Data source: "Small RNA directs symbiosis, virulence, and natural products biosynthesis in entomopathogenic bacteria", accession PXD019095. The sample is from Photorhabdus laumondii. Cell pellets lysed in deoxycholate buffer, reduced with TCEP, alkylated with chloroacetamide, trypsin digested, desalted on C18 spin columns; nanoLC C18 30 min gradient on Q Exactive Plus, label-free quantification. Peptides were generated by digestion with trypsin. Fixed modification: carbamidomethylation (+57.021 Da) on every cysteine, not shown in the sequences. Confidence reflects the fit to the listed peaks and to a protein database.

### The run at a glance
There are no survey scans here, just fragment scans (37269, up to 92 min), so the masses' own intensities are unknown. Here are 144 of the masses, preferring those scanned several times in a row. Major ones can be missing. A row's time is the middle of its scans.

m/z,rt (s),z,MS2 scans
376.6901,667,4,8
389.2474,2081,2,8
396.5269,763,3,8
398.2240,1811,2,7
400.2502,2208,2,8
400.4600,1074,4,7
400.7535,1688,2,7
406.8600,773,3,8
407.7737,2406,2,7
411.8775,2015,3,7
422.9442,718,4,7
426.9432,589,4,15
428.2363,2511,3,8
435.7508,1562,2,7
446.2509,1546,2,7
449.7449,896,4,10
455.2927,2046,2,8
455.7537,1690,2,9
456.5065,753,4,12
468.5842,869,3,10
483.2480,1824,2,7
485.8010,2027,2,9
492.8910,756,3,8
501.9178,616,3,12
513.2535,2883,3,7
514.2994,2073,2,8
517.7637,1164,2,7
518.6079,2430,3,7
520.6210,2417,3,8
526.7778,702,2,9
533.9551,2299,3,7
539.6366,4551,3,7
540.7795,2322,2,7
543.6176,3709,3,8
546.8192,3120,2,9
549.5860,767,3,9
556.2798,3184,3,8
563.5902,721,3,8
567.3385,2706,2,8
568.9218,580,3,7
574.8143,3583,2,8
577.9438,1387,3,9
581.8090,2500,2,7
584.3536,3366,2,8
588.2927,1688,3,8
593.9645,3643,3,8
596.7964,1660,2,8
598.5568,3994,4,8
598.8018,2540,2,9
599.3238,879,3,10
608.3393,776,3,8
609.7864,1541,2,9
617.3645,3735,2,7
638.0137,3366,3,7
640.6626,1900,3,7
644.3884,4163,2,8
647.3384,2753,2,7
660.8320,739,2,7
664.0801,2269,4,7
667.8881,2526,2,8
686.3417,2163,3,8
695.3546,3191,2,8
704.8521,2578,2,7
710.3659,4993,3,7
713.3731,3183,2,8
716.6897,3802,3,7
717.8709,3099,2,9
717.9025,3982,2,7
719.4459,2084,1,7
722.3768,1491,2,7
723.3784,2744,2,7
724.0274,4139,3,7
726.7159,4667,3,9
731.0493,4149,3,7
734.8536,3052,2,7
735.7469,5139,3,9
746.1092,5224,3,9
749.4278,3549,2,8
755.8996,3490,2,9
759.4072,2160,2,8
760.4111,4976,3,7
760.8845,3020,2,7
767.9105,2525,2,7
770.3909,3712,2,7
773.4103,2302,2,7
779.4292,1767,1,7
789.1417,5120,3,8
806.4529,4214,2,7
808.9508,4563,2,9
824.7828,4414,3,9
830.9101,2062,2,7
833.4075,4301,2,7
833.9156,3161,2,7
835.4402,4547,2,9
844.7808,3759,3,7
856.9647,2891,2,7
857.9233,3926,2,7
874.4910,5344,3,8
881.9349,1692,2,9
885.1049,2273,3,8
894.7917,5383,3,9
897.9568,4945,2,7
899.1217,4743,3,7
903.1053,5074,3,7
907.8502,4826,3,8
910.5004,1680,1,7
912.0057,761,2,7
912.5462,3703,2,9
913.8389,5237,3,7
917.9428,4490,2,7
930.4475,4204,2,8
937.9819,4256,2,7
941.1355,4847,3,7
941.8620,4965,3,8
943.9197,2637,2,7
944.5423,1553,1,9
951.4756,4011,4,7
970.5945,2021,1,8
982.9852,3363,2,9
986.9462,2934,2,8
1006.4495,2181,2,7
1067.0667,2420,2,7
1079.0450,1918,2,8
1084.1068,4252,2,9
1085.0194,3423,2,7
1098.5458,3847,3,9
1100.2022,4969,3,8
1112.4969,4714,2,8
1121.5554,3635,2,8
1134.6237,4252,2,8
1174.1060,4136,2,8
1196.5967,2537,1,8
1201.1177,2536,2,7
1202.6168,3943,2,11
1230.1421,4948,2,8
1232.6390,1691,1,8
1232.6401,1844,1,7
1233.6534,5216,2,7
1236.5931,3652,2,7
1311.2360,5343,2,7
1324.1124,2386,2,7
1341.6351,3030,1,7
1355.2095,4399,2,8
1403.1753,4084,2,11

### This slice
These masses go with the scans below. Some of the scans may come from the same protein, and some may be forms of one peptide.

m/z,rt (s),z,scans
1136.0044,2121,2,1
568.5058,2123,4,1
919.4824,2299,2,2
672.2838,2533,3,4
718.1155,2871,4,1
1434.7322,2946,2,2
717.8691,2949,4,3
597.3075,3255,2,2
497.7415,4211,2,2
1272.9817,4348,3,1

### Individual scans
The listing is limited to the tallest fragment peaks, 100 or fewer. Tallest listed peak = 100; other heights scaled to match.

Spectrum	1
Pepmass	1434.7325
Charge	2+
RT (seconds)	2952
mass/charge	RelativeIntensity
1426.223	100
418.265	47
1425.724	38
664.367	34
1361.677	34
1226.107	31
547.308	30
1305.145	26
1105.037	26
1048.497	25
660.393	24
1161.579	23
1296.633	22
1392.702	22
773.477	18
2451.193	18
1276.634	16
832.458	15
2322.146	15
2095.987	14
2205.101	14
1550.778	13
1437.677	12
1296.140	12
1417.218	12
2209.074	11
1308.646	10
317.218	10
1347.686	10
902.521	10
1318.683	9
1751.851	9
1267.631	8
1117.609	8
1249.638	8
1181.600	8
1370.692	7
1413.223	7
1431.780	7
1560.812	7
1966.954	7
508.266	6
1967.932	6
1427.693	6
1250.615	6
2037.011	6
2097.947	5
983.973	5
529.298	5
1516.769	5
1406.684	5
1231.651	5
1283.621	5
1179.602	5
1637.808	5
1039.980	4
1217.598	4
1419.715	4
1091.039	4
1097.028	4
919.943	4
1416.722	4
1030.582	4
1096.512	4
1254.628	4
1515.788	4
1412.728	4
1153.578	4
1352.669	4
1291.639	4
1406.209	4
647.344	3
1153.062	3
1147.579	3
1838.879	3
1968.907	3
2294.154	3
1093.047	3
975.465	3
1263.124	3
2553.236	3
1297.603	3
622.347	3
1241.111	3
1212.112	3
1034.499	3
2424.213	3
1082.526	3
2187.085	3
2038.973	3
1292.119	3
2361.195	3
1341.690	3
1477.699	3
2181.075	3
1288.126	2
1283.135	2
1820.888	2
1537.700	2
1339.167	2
Fragment ions: 317.218: y3 | 418.265: y4 | 508.266: b4 | 529.298: y5-18 | 547.308: y5 | 647.344: b5-17 | 660.393: y6 | 664.367: b5 | 773.477: y7 | 832.458: b7 | 902.521: y8 | 919.943: b16^2 | 975.465: b17-17^2 | 983.973: b17^2 | 1030.582: y9 | 1039.980: b18-17^2 | 1048.497: b18^2 | 1096.512: b19-17^2 | 1097.028: b19-17^2 iso1 | 1105.037: b19^2 | 1117.609: y10 | 1153.062: b20-17^2 | 1153.578: b20-17^2 iso1 | 1161.579: b20^2 | 1179.602: b10 | 1217.598: b21-17^2 | 1226.107: b21^2 | 1231.651: y11 | 1241.111: y22-17^2 | 1249.638: y22^2 | 1267.631: b22-18^2 | 1276.634: b22^2 | 1296.140: b23-18^2 | 1296.633: b23-17^2 | 1305.145: b23^2 | 1308.646: b11 | 1318.683: y12 | 1341.690: y24^2 | 1352.669: b24-18^2 | 1361.677: b24^2 | 1425.724: precursor-18^2 | 1426.223: precursor-17^2 | 1431.780: y13 | 1437.677: b12 | 1550.778: b13 | 1560.812: y14 | 1637.808: b14 | 1751.851: b15 | 1820.888: b16-18 | 1838.879: b16 | 1966.954: b17 | 1967.932: b17 iso1 | 1968.907: b17 iso2 | 2037.011: y18 | 2095.987: b18 | 2181.075: a19 | 2187.085: y20-18 | 2205.101: y20 | 2209.074: b19 | 2294.154: a20 | 2322.146: b20 | 2361.195: y21 | 2451.193: b21
Candidate peptides:
1. WAIHRPAPSYEELSNSQELLETGIK (99%)
Protein: ATP synthase subunit beta (atpD, Q7NA94)

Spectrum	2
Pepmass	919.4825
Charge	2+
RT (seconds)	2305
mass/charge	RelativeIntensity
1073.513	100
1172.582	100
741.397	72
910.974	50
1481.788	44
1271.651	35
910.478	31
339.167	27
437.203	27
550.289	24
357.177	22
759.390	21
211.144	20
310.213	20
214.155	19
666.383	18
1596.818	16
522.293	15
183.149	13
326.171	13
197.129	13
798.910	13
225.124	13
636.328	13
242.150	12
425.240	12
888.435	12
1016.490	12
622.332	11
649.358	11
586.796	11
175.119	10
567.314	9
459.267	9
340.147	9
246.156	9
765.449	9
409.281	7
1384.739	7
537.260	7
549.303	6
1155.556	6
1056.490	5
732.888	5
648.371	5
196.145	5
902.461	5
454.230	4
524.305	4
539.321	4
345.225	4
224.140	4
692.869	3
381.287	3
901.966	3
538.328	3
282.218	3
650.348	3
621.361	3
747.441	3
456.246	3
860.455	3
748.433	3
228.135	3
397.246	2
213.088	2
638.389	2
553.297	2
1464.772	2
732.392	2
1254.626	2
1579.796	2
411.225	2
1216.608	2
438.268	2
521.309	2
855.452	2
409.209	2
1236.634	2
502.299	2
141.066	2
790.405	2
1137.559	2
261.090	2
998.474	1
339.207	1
Fragment ions: 175.119: y1 | 183.149: int. PL-28 | 211.144: int. PL | 213.088: int. DP | 214.155: a2 | 224.140: b2-18 | 225.124: b2-17 | 242.150: b2 | 246.156: y2 | 310.213: int. PLV | 326.171: int. LDP | 339.167: b3-18 | 340.147: b3-17 | 345.225: y3 | 357.177: b3 | 409.281: int. PLVV | 425.240: int. DPLV | 437.203: b4-17 | 454.230: b4 | 459.267: y4 | 537.260: y9^2 | 539.321: a5 | 549.303: b5-18 | 550.289: b5-17 | 567.314: b5 | 586.796: y10^2 | 622.332: y5 | 636.328: y11^2 | 638.389: a6 | 648.371: b6-18 | 649.358: b6-17 | 666.383: b6 | 692.869: y12^2 | 732.392: y13-18^2 | 732.888: y13-17^2 | 741.397: y13^2 | 747.441: b7-18 | 748.433: b7-18 iso1 | 759.390: y6 | 765.449: b7 | 790.405: y14-17^2 | 798.910: y14^2 | 855.452: y15^2 | 888.435: y7 | 910.478: precursor-18^2 | 910.974: precursor-17^2 | 998.474: y8-18 | 1016.490: y8 | 1056.490: y9-17 | 1073.513: y9 | 1155.556: y10-17 | 1172.582: y10 | 1254.626: y11-17 | 1271.651: y11 | 1384.739: y12 | 1464.772: y13-17 | 1481.788: y13 | 1579.796: y14-17 | 1596.818: y14
Candidate peptides:
1. QLDPLVVGQEHYNVAR (99%)
Protein: ATP synthase subunit beta (atpD, Q7NA94)

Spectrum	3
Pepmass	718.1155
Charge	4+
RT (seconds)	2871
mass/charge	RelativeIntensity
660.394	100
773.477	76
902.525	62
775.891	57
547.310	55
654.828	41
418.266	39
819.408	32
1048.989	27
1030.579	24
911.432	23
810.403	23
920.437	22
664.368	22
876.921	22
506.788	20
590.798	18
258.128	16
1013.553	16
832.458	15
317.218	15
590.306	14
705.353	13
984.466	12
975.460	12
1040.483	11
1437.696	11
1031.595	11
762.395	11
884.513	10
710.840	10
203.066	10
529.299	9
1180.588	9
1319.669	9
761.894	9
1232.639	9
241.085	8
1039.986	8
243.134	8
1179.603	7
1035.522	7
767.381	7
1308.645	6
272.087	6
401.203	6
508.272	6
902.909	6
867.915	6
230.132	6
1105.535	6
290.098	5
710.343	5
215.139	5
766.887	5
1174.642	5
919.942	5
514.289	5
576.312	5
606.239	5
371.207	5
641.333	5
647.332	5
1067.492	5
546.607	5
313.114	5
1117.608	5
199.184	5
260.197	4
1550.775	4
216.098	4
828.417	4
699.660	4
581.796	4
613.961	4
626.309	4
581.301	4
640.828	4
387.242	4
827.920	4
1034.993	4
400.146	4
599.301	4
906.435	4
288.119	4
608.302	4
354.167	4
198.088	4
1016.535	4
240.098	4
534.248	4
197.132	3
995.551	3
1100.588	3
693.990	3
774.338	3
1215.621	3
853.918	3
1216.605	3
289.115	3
Against scan 1, this peptide measures about 0.98 Da heavier. Recurring here: scan 1's y3, y4, y5, y6, y7, y8, y9 and y10. Shifted by that mass, divided by the ion's charge: scan 1's b16^2 to 920.437, b17^2 to 984.466, b18^2 to 1048.989, b19^2 to 1105.535, y11 to 1232.639.
Fragment ions: 198.088: int. SQ-18 | 203.066: int. SN(deam) | 215.139: int. EL-28 | 216.098: int. SQ | 230.132: a2 | 243.134: int. EL | 260.197: y2 | 272.087: int. SN(deam)S-18 | 288.119: int. ETG | 290.098: int. SN(deam)S | 317.218: y3 | 371.207: b3 | 387.242: y7^2 | 401.203: int. LETG | 418.266: y4 | 506.788: y9-18^2 | 508.272: b4 | 529.299: y5-18 | 546.607: b14^3 | 547.310: y5 | 581.301: b10-18^2 | 581.796: b10-17^2 | 590.306: b10^2 | 590.798: b10^2 iso1 | 606.239: int. PSYEE | 613.961: b16^3 | 654.828: b11^2 | 660.394: y6 | 664.368: b5 | 699.660: b18^3 | 710.343: b12-18^2 | 710.840: b12-17^2 | 766.887: b13-18^2 | 767.381: b13-17^2 | 773.477: y7 | 775.891: b13^2 | 810.403: b14-18^2 | 819.408: b14^2 | 832.458: b7 | 867.915: b15-18^2 | 876.921: b15^2 | 884.513: y8-18 | 902.525: y8 | 911.432: b16-18^2 | 920.437: b16^2 | 975.460: b17-18^2 | 984.466: b17^2 | 1013.553: y9-17 | 1016.535: b9 | 1030.579: y9 | 1031.595: y9 iso1 | 1039.986: b18-18^2 | 1040.483: b18-17^2 | 1048.989: b18^2 | 1100.588: y10-17 | 1105.535: b19^2 | 1117.608: y10 | 1179.603: b10 | 1180.588: b10 iso1 | 1215.621: y11-17 | 1216.605: y11-17 iso1 | 1232.639: y11 | 1308.645: b11 | 1319.669: y12 | 1437.696: b12 | 1550.775: b13
Candidate peptides:
1. WAIHRPAPSYEELSN(deam)SQELLETGIK (99%)
Protein: ATP synthase subunit beta (atpD, Q7NA94)

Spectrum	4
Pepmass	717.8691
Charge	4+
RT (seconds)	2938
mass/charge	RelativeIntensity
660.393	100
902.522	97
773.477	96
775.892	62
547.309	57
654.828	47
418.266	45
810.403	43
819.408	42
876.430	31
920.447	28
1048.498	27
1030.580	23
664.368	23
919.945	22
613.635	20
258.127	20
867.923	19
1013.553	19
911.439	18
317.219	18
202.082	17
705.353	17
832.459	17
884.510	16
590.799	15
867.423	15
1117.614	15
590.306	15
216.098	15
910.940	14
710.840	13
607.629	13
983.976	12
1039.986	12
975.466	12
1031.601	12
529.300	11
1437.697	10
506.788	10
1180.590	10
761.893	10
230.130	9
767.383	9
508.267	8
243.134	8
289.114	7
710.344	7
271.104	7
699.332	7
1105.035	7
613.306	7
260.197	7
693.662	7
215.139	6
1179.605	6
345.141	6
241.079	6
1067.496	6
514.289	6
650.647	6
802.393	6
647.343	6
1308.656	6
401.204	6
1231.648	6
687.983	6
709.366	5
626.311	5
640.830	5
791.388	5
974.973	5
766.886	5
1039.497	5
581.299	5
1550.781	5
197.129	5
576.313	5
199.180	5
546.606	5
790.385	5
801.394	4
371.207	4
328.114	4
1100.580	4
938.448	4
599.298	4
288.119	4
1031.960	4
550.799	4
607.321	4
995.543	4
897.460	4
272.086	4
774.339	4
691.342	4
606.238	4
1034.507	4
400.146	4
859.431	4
Same neutral mass as scan 1, at another charge and at about the same time. Recurring here: scan 1's y4, y5, y6, y7, y8, y9, y10 and y11.
Fragment ions: 202.082: int. SN | 215.139: int. EL-28 | 216.098: int. SQ | 230.130: a2 | 243.134: int. EL | 258.127: b2 | 260.197: y2 | 271.104: int. SNS-18 | 288.119: int. ETG | 289.114: int. SNS | 317.219: y3 | 345.141: int. SQE | 371.207: b3 | 401.204: int. LETG | 418.266: y4 | 506.788: y9-18^2 | 508.267: b4 | 529.300: y5-18 | 546.606: b14^3 | 547.309: y5 | 550.799: y10-17^2 | 581.299: b10-18^2 | 590.306: b10^2 | 590.799: b10^2 iso1 | 606.238: int. PSYEE | 607.321: y11-18^2 | 613.635: b16^3 | 647.343: b5-17 | 654.828: b11^2 | 660.393: y6 | 664.368: b5 | 699.332: b18^3 | 710.344: b12-18^2 | 710.840: b12-17^2 | 766.886: b13-18^2 | 767.383: b13-17^2 | 773.477: y7 | 775.892: b13^2 | 810.403: b14-18^2 | 819.408: b14^2 | 832.459: b7 | 867.423: b15-18^2 | 867.923: b15-17^2 | 876.430: b15^2 | 884.510: y8-18 | 902.522: y8 | 910.940: b16-18^2 | 911.439: b16-17^2 | 919.945: b16^2 | 920.447: b16^2 iso1 | 974.973: b17-18^2 | 975.466: b17-17^2 | 983.976: b17^2 | 1013.553: y9-17 | 1030.580: y9 | 1039.497: b18-18^2 | 1039.986: b18-17^2 | 1048.498: b18^2 | 1100.580: y10-17 | 1105.035: b19^2 | 1117.614: y10 | 1179.605: b10 | 1231.648: y11 | 1308.656: b11 | 1437.697: b12 | 1550.781: b13
Candidate peptides:
1. WAIHRPAPSYEELSNSQELLETGIK (99%)
Protein: ATP synthase subunit beta (atpD, Q7NA94)

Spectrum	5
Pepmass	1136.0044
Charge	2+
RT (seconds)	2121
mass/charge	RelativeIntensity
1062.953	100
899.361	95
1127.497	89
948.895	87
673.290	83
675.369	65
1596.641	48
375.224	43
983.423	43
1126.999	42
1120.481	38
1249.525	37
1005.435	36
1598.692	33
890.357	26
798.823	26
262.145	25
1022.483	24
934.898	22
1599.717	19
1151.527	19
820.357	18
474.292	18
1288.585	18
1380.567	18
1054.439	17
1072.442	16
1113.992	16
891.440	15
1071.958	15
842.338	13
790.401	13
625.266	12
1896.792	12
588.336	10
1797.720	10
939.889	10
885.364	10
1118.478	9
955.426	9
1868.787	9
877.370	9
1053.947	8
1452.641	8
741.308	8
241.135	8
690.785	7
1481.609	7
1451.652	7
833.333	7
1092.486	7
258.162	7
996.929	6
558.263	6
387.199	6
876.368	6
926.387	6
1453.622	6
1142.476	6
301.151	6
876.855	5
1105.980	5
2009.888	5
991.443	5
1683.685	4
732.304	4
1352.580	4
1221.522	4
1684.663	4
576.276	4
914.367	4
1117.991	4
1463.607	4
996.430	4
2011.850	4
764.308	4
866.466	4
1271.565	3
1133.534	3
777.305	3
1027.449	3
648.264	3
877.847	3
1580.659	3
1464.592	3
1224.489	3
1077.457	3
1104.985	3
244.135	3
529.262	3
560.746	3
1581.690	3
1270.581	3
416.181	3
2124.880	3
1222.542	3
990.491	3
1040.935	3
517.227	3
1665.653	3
Fragment ions: 301.151: int. SNV | 375.224: y3 | 387.199: b3 | 416.181: int. DSNV | 474.292: y4 | 558.263: b5 | 560.746: b9^2 | 588.336: y5 | 625.266: b10^2 | 673.290: b6 | 675.369: y6 | 690.785: b11^2 | 732.304: b12-18^2 | 741.308: b12^2 | 790.401: y7 | 798.823: b13^2 | 820.357: b7 | 833.333: b14-18^2 | 842.338: b14^2 | 890.357: b15-18^2 | 891.440: y8 | 899.361: b15^2 | 939.889: b16-18^2 | 948.895: b16^2 | 955.426: a8 | 983.423: b8 | 996.430: b17-18^2 | 996.929: b17-17^2 | 1005.435: b17^2 | 1022.483: y9 | 1053.947: b18-18^2 | 1054.439: b18-17^2 | 1062.953: b18^2 | 1092.486: a9 | 1120.481: b9 | 1126.999: precursor-18^2 | 1127.497: precursor-17^2 | 1151.527: y10 | 1221.522: a10 | 1222.542: a10 iso1 | 1249.525: b10 | 1270.581: y11-18 | 1271.565: y11-17 | 1288.585: y11 | 1352.580: a11 | 1380.567: b11 | 1451.652: y12 | 1452.641: y12 iso1 | 1453.622: a12 | 1463.607: b12-18 | 1464.592: b12-17 | 1481.609: b12 | 1581.690: y13-17 | 1596.641: b13 | 1665.653: b14-18 | 1683.685: b14 | 1684.663: b14 iso1 | 1797.720: b15 | 1868.787: a16 | 1896.792: b16 | 2009.888: b17 | 2124.880: b18
Candidate peptides:
1. TREGNDFYHEMTDSNVLDK (99%)
Protein: ATP synthase subunit beta (atpD, Q7NA94)

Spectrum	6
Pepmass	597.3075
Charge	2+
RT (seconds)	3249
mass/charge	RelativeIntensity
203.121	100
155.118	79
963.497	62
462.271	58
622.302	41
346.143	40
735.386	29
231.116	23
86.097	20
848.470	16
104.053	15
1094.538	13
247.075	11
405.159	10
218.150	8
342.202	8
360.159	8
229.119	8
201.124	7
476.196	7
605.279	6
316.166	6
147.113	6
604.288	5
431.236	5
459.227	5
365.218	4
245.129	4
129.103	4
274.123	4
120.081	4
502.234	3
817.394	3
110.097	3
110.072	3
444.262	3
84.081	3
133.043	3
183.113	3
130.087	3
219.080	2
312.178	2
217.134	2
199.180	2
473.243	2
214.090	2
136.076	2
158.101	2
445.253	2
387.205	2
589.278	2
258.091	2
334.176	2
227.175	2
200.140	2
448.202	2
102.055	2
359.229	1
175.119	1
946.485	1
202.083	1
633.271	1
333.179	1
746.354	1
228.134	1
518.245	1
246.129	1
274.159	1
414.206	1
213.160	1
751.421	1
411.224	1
Fragment ions: 84.081: imm. K-17 | 86.097: imm. L/I | 104.053: imm. M | 120.081: imm. F | 129.103: y1-18 | 130.087: y1-17 | 133.043: imm. C(cam) | 147.113: y1 | 199.180: int. LI-28 | 200.140: y2-18 | 201.124: y2-17 | 203.121: a2 | 217.134: int. PF-28 | 218.150: y2 | 219.080: int. MD-28 | 227.175: int. LI | 229.119: int. DL | 231.116: b2 | 245.129: int. PF | 246.129: int. IC-28 | 247.075: int. MD | 258.091: int. CP | 274.123: int. IC | 316.166: int. PFA | 342.202: int. DLI | 346.143: b3 | 360.159: int. MDL | 365.218: y3 | 387.205: int. LIC | 405.159: int. CPF | 431.236: a4 | 444.262: y4-18 | 459.227: b4 | 462.271: y4 | 473.243: y8-18^2 | 476.196: int. CPFA | 502.234: int. DLIC | 518.245: int. ICPF | 605.279: y5-17 | 622.302: y5 | 735.386: y6 | 848.470: y7 | 963.497: y8 | 1094.538: y9
Candidate peptides:
1. VMDLICPFAK (99%)
Protein: ATP synthase subunit beta (atpD, Q7NA94)

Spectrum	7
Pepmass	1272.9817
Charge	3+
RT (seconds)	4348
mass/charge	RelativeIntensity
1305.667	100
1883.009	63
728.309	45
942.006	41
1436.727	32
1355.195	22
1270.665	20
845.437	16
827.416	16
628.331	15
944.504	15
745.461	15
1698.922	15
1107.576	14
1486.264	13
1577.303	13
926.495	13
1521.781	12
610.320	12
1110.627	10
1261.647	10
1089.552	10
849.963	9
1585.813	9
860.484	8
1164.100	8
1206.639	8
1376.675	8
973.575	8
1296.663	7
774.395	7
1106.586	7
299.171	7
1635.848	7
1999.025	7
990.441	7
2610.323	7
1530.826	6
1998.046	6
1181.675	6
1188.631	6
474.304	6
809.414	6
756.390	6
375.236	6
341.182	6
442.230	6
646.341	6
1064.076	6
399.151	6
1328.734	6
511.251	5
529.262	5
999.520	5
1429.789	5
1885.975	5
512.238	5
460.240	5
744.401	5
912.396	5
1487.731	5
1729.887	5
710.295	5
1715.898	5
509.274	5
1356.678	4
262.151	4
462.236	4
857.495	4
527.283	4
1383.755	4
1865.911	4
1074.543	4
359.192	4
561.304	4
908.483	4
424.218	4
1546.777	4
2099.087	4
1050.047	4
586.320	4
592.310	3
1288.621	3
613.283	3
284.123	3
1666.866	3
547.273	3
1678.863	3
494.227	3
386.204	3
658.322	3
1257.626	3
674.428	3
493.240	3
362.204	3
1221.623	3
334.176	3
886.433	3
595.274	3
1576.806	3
Fragment ions: 262.151: y2 | 284.123: int. PAD | 299.171: int. VQA | 334.176: int. AVY | 341.182: b4-18 | 359.192: b4 | 362.204: int. VYV | 375.236: y3 | 386.204: int. SVQA | 399.151: int. PADD | 442.230: b5-18 | 460.240: b5 | 462.236: int. QAVY | 474.304: y4 | 512.238: int. PADDL | 529.262: b6-18 | 547.273: b6 | 613.283: int. PADDLT | 628.331: b7-18 | 646.341: b7 | 674.428: y6 | 745.461: y7 | 756.390: b8-18 | 774.395: b8 | 827.416: b9-18 | 845.437: b9 | 849.963: y16^2 | 860.484: y8 | 926.495: b10-18 | 942.006: y18^2 | 944.504: b10 | 973.575: y9 | 999.520: y19^2 | 1050.047: y20^2 | 1089.552: b11-18 | 1106.586: y21^2 | 1107.576: b11 | 1110.627: y10 | 1164.100: y22^2 | 1181.675: y11 | 1188.631: b12-18 | 1206.639: b12 | 1221.623: y23^2 | 1296.663: y25-18^2 | 1305.667: y25^2 | 1328.734: y12 | 1355.195: y26^2 | 1429.789: y13 | 1436.727: y27^2 | 1486.264: y28^2 | 1521.781: y29^2 | 1530.826: y14 | 1576.806: y30-18^2 | 1577.303: y30-17^2 | 1585.813: y30^2 | 1678.863: y32^2 | 1698.922: y16 | 1883.009: y18 | 1998.046: y19 | 1999.025: y19 iso1 | 2099.087: y20 | 2610.323: y25
Candidate peptides:
1. TGSITSVQAVYVPADDLTDPSPATTFAHLDATVVLSR with an M+1 precursor (90%)
Protein: ATP synthase subunit beta (atpD, Q7NA94)

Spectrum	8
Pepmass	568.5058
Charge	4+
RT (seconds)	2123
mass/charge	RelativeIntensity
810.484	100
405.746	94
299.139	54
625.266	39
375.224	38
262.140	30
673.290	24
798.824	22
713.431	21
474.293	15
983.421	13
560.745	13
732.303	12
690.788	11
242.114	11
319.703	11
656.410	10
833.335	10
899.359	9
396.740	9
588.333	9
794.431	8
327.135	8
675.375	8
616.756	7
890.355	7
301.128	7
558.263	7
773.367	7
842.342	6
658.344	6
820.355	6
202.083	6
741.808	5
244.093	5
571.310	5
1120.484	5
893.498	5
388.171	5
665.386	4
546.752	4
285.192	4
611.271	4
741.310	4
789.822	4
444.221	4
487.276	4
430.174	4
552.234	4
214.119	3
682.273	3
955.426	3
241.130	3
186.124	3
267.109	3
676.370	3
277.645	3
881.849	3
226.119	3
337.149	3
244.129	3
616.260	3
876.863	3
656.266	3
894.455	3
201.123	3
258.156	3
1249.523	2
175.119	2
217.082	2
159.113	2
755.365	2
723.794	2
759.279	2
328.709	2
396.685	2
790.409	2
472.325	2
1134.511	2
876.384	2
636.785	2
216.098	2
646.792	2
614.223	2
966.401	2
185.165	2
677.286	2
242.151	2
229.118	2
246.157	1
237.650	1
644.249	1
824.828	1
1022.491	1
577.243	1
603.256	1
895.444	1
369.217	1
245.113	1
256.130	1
Same neutral mass as scan 5, at another charge and at about the same time. Recurring here: that scan's b12^2, b13^2, b14^2, b15^2, y3, y4, y5 and y9.
Fragment ions: 186.124: int. NV-28 | 201.123: int. LD-28 | 202.083: int. SN | 214.119: int. NV | 217.082: int. TD | 229.118: int. LD | 237.650: y4^2 | 241.130: b2-17 | 244.129: y2-18 | 245.113: y2-17 | 258.156: b2 | 262.140: y2 | 267.109: int. HE | 301.128: int. YH | 337.149: b6^2 | 375.224: y3 | 430.174: int. YHE | 444.221: b4 | 474.293: y4 | 552.234: b9-17^2 | 558.263: b5 | 560.745: b9^2 | 571.310: y5-17 | 577.243: int. FYHE | 588.333: y5 | 616.260: b10-18^2 | 616.756: b10-17^2 | 625.266: b10^2 | 656.266: b6-17 | 658.344: y6-17 | 673.290: b6 | 682.273: b11-17^2 | 690.788: b11^2 | 732.303: b12-18^2 | 741.310: b12^2 | 741.808: b12^2 iso1 | 773.367: y7-17 | 789.822: b13-18^2 | 798.824: b13^2 | 820.355: b7 | 833.335: b14-18^2 | 842.342: b14^2 | 890.355: b15-18^2 | 899.359: b15^2 | 955.426: a8 | 966.401: b8-17 | 983.421: b8 | 1022.491: y9 | 1120.484: b9 | 1249.523: b10
Candidate peptides:
1. TREGNDFYHEMTDSNVLDK (99%)
Protein: ATP synthase subunit beta (atpD, Q7NA94)

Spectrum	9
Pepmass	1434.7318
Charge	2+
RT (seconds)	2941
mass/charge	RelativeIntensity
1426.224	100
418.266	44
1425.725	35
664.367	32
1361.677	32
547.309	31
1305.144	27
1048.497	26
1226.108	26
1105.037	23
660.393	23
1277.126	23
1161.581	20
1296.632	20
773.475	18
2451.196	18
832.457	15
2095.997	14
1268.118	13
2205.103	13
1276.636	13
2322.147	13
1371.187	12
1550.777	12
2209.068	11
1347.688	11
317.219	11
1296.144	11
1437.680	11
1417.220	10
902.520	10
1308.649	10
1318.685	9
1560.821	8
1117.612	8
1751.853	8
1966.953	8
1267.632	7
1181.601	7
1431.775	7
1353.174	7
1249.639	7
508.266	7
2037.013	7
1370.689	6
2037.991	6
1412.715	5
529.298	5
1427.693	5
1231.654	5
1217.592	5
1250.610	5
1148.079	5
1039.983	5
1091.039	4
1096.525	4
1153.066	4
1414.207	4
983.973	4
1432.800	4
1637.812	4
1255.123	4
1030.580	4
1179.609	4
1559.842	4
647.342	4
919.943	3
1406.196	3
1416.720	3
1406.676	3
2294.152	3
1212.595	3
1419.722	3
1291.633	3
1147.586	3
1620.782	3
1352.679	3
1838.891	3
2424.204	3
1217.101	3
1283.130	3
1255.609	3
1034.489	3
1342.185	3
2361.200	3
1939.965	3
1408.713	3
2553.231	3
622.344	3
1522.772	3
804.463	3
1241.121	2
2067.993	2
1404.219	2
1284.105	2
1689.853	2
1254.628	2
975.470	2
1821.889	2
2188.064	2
Same precursor as scan 1 and at about the same time. Recurring here: that scan's y11, y12, y13, y14, y18, y20, y21 and y22^2.
Fragment ions: 317.219: y3 | 418.266: y4 | 508.266: b4 | 529.298: y5-18 | 547.309: y5 | 647.342: b5-17 | 660.393: y6 | 664.367: b5 | 773.475: y7 | 804.463: a7 | 832.457: b7 | 902.520: y8 | 919.943: b16^2 | 975.470: b17-17^2 | 983.973: b17^2 | 1030.580: y9 | 1039.983: b18-17^2 | 1048.497: b18^2 | 1096.525: b19-17^2 | 1105.037: b19^2 | 1117.612: y10 | 1153.066: b20-17^2 | 1161.581: b20^2 | 1179.609: b10 | 1217.101: b21-18^2 | 1217.592: b21-17^2 | 1226.108: b21^2 | 1231.654: y11 | 1241.121: y22-17^2 | 1249.639: y22^2 | 1267.632: b22-18^2 | 1268.118: b22-17^2 | 1276.636: b22^2 | 1277.126: b22^2 iso1 | 1291.633: b11-17 | 1296.144: b23-18^2 | 1296.632: b23-17^2 | 1305.144: b23^2 | 1308.649: b11 | 1318.685: y12 | 1352.679: b24-18^2 | 1353.174: b24-17^2 | 1361.677: b24^2 | 1425.725: precursor-18^2 | 1426.224: precursor-17^2 | 1431.775: y13 | 1432.800: y13 iso1 | 1437.680: b12 | 1522.772: a13 | 1550.777: b13 | 1560.821: y14 | 1620.782: b14-17 | 1637.812: b14 | 1689.853: y15 | 1751.853: b15 | 1838.891: b16 | 1939.965: y17 | 1966.953: b17 | 2037.013: y18 | 2037.991: y18 iso1 | 2067.993: a18 | 2095.997: b18 | 2188.064: y20-17 | 2205.103: y20 | 2209.068: b19 | 2294.152: a20 | 2322.147: b20 | 2361.200: y21 | 2451.196: b21
Candidate peptides:
1. WAIHRPAPSYEELSNSQELLETGIK (99%)
Protein: ATP synthase subunit beta (atpD, Q7NA94)

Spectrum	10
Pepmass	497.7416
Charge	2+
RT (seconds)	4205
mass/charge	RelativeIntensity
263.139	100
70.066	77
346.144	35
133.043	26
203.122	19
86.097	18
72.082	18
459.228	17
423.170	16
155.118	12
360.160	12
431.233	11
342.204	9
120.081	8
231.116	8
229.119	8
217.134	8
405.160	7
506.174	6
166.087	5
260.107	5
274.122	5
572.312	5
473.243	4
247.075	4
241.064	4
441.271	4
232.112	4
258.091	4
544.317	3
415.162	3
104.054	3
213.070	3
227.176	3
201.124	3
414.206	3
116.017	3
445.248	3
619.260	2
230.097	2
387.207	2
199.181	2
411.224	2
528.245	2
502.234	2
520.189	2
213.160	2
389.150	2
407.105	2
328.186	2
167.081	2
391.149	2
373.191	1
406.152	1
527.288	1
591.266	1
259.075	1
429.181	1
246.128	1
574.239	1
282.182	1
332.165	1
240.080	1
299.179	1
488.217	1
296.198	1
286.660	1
Relative to scan 6, this peptide measures about 199.13 Da lighter. Recurring here: scan 6's b2, b3 and b4. Moved by the same mass: scan 6's y3 to 166.087 (y1 here), y4 to 263.139 (y2 here), y5 to 423.170 (y3 here).
Fragment ions: 70.066: imm. P | 72.082: imm. V | 86.097: imm. L/I | 104.054: imm. M | 120.081: imm. F | 133.043: imm. C(cam) | 166.087: y1 | 199.181: int. LI-28 | 201.124: int. DL-28 | 203.122: a2 | 227.176: int. LI | 229.119: int. DL | 230.097: int. CP-28 | 231.116: b2 | 246.128: int. IC-28 | 247.075: int. MD | 258.091: int. CP | 263.139: y2 | 274.122: int. IC | 342.204: int. DLI | 346.144: b3 | 360.160: int. MDL | 387.207: int. LIC | 405.160: y3-18 | 423.170: y3 | 431.233: a4 | 459.228: b4 | 473.243: int. MDLI | 502.234: int. DLIC | 544.317: a5 | 572.312: b5
Candidate peptides:
1. VMDLICPF (99%)
Protein: ATP synthase subunit beta (atpD, Q7NA94)

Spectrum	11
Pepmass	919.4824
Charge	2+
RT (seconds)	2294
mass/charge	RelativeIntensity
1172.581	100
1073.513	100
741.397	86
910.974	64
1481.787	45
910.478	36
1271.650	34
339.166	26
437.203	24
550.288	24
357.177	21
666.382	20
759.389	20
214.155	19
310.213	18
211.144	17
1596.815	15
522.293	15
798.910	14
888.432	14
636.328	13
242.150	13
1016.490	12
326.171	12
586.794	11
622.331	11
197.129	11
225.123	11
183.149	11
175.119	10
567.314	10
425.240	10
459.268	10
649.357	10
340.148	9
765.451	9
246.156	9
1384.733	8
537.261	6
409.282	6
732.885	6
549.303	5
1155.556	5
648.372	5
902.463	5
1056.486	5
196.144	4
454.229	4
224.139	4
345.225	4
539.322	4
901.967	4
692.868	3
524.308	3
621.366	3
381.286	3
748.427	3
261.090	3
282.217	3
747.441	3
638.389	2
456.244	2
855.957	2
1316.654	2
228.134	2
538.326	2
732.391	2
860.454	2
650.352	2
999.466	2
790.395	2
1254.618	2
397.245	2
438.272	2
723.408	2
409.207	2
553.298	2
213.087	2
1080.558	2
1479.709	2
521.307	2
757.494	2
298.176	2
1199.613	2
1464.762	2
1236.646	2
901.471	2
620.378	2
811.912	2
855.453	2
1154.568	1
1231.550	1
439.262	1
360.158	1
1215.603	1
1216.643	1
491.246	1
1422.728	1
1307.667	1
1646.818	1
Same precursor as scan 2 and at about the same time. Recurring here: scan 2's y11^2, y12, y12^2, y13, y13^2, y14, y14^2 and y15^2.
Fragment ions: 175.119: y1 | 183.149: int. PL-28 | 211.144: int. PL | 213.087: int. DP | 214.155: a2 | 224.139: b2-18 | 225.123: b2-17 | 242.150: b2 | 246.156: y2 | 310.213: int. PLV | 326.171: int. LDP | 339.166: b3-18 | 340.148: b3-17 | 345.225: y3 | 357.177: b3 | 409.282: int. PLVV | 425.240: int. DPLV | 437.203: b4-17 | 439.262: int. LDPL | 454.229: b4 | 459.268: y4 | 537.261: y9^2 | 539.322: a5 | 549.303: b5-18 | 550.288: b5-17 | 567.314: b5 | 586.794: y10^2 | 622.331: y5 | 636.328: y11^2 | 638.389: a6 | 648.372: b6-18 | 649.357: b6-17 | 650.352: b6-17 iso1 | 666.382: b6 | 692.868: y12^2 | 732.391: y13-18^2 | 732.885: y13-17^2 | 741.397: y13^2 | 747.441: b7-18 | 748.427: b7-17 | 759.389: y6 | 765.451: b7 | 790.395: y14-17^2 | 798.910: y14^2 | 855.453: y15^2 | 855.957: y15^2 iso1 | 888.432: y7 | 910.478: precursor-18^2 | 910.974: precursor-17^2 | 999.466: y8-17 | 1016.490: y8 | 1056.486: y9-17 | 1073.513: y9 | 1154.568: y10-18 | 1155.556: y10-17 | 1172.581: y10 | 1199.613: b11-17 | 1216.643: b11 | 1254.618: y11-17 | 1271.650: y11 | 1384.733: y12 | 1464.762: y13-17 | 1481.787: y13 | 1596.815: y14 | 1646.818: b15-17
Candidate peptides:
1. QLDPLVVGQEHYNVAR (99%)
Protein: ATP synthase subunit beta (atpD, Q7NA94)

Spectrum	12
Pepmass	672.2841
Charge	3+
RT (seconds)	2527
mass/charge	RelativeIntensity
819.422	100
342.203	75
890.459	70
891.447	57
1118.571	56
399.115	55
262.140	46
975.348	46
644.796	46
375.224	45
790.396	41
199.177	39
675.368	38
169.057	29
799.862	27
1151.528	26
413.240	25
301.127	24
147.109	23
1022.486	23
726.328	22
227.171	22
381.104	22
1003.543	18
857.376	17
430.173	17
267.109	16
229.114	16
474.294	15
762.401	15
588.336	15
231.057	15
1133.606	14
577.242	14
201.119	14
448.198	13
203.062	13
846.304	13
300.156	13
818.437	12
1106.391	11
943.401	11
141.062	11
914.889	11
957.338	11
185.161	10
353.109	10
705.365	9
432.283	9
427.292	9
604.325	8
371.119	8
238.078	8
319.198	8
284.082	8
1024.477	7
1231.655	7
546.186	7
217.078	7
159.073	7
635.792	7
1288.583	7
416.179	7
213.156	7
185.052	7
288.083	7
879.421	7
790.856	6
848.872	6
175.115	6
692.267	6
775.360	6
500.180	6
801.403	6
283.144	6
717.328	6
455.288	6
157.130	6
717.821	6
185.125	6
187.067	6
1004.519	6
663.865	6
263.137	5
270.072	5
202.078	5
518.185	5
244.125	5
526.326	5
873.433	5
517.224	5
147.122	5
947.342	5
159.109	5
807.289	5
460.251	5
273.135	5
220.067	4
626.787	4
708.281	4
Compared with scan 8, the neutral mass is about 256.16 Da lighter. Shared peaks include scan 8's y2, y3, y4, y5 and y9.
Fragment ions: 185.052: int. DS-18 | 185.161: int. VL-28 | 201.119: int. LD-28 | 202.078: int. SN | 203.062: int. DS | 213.156: int. VL | 217.078: int. TD | 229.114: int. LD | 231.057: int. N(deam)D | 244.125: y2-18 | 262.140: y2 | 267.109: int. HE | 273.135: int. YH-28 | 288.083: int. GN(deam)D | 301.127: int. YH | 375.224: y3 | 399.115: b4-18 | 416.179: int. DSNV | 430.173: int. YHE | 448.198: int. FYH | 474.294: y4 | 546.186: b5-18 | 577.242: int. FYHE | 588.336: y5 | 635.792: y11-18^2 | 644.796: y11^2 | 675.368: y6 | 717.328: y12-18^2 | 717.821: y12-17^2 | 726.328: y12^2 | 790.396: y7 | 790.856: y13-18^2 | 799.862: y13^2 | 846.304: b7-18 | 857.376: y14^2 | 873.433: y8-18 | 891.447: y8 | 914.889: y15^2 | 943.401: y16^2 | 975.348: b8-18 | 1022.486: y9 | 1106.391: b9-18 | 1151.528: y10 | 1288.583: y11
Candidate peptides:
1. EGN(deam)DFYHEMTDSNVLDK (85%)
2. none of these (15%)
Protein: ATP synthase subunit beta (atpD, Q7NA94)

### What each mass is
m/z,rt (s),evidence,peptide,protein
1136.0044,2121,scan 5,TREGNDFYHEMTDSNVLDK,atpD
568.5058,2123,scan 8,TREGNDFYHEMTDSNVLDK,atpD
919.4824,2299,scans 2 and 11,QLDPLVVGQEHYNVAR,atpD
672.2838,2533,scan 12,EGN(deam)DFYHEMTDSNVLDK,atpD
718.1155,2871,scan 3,WAIHRPAPSYEELSN(deam)SQELLETGIK,atpD
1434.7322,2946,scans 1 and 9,WAIHRPAPSYEELSNSQELLETGIK,atpD
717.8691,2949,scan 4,WAIHRPAPSYEELSNSQELLETGIK,atpD
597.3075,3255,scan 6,VMDLICPFAK,atpD
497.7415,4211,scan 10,VMDLICPF,atpD
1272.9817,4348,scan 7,TGSITSVQAVYVPADDLTDPSPATTFAHLDATVVLSR with an M+1 precursor,atpD

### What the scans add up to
- Scans 1, 2, 3, 4, 5, 6, 7, 8, 9, 10, 11 and 12: 7 peptides of ATP synthase subunit beta (atpD, Q7NA94). These scans cover residues 108-142, 184-202, 288-324 and 344-359 of its 460 residues.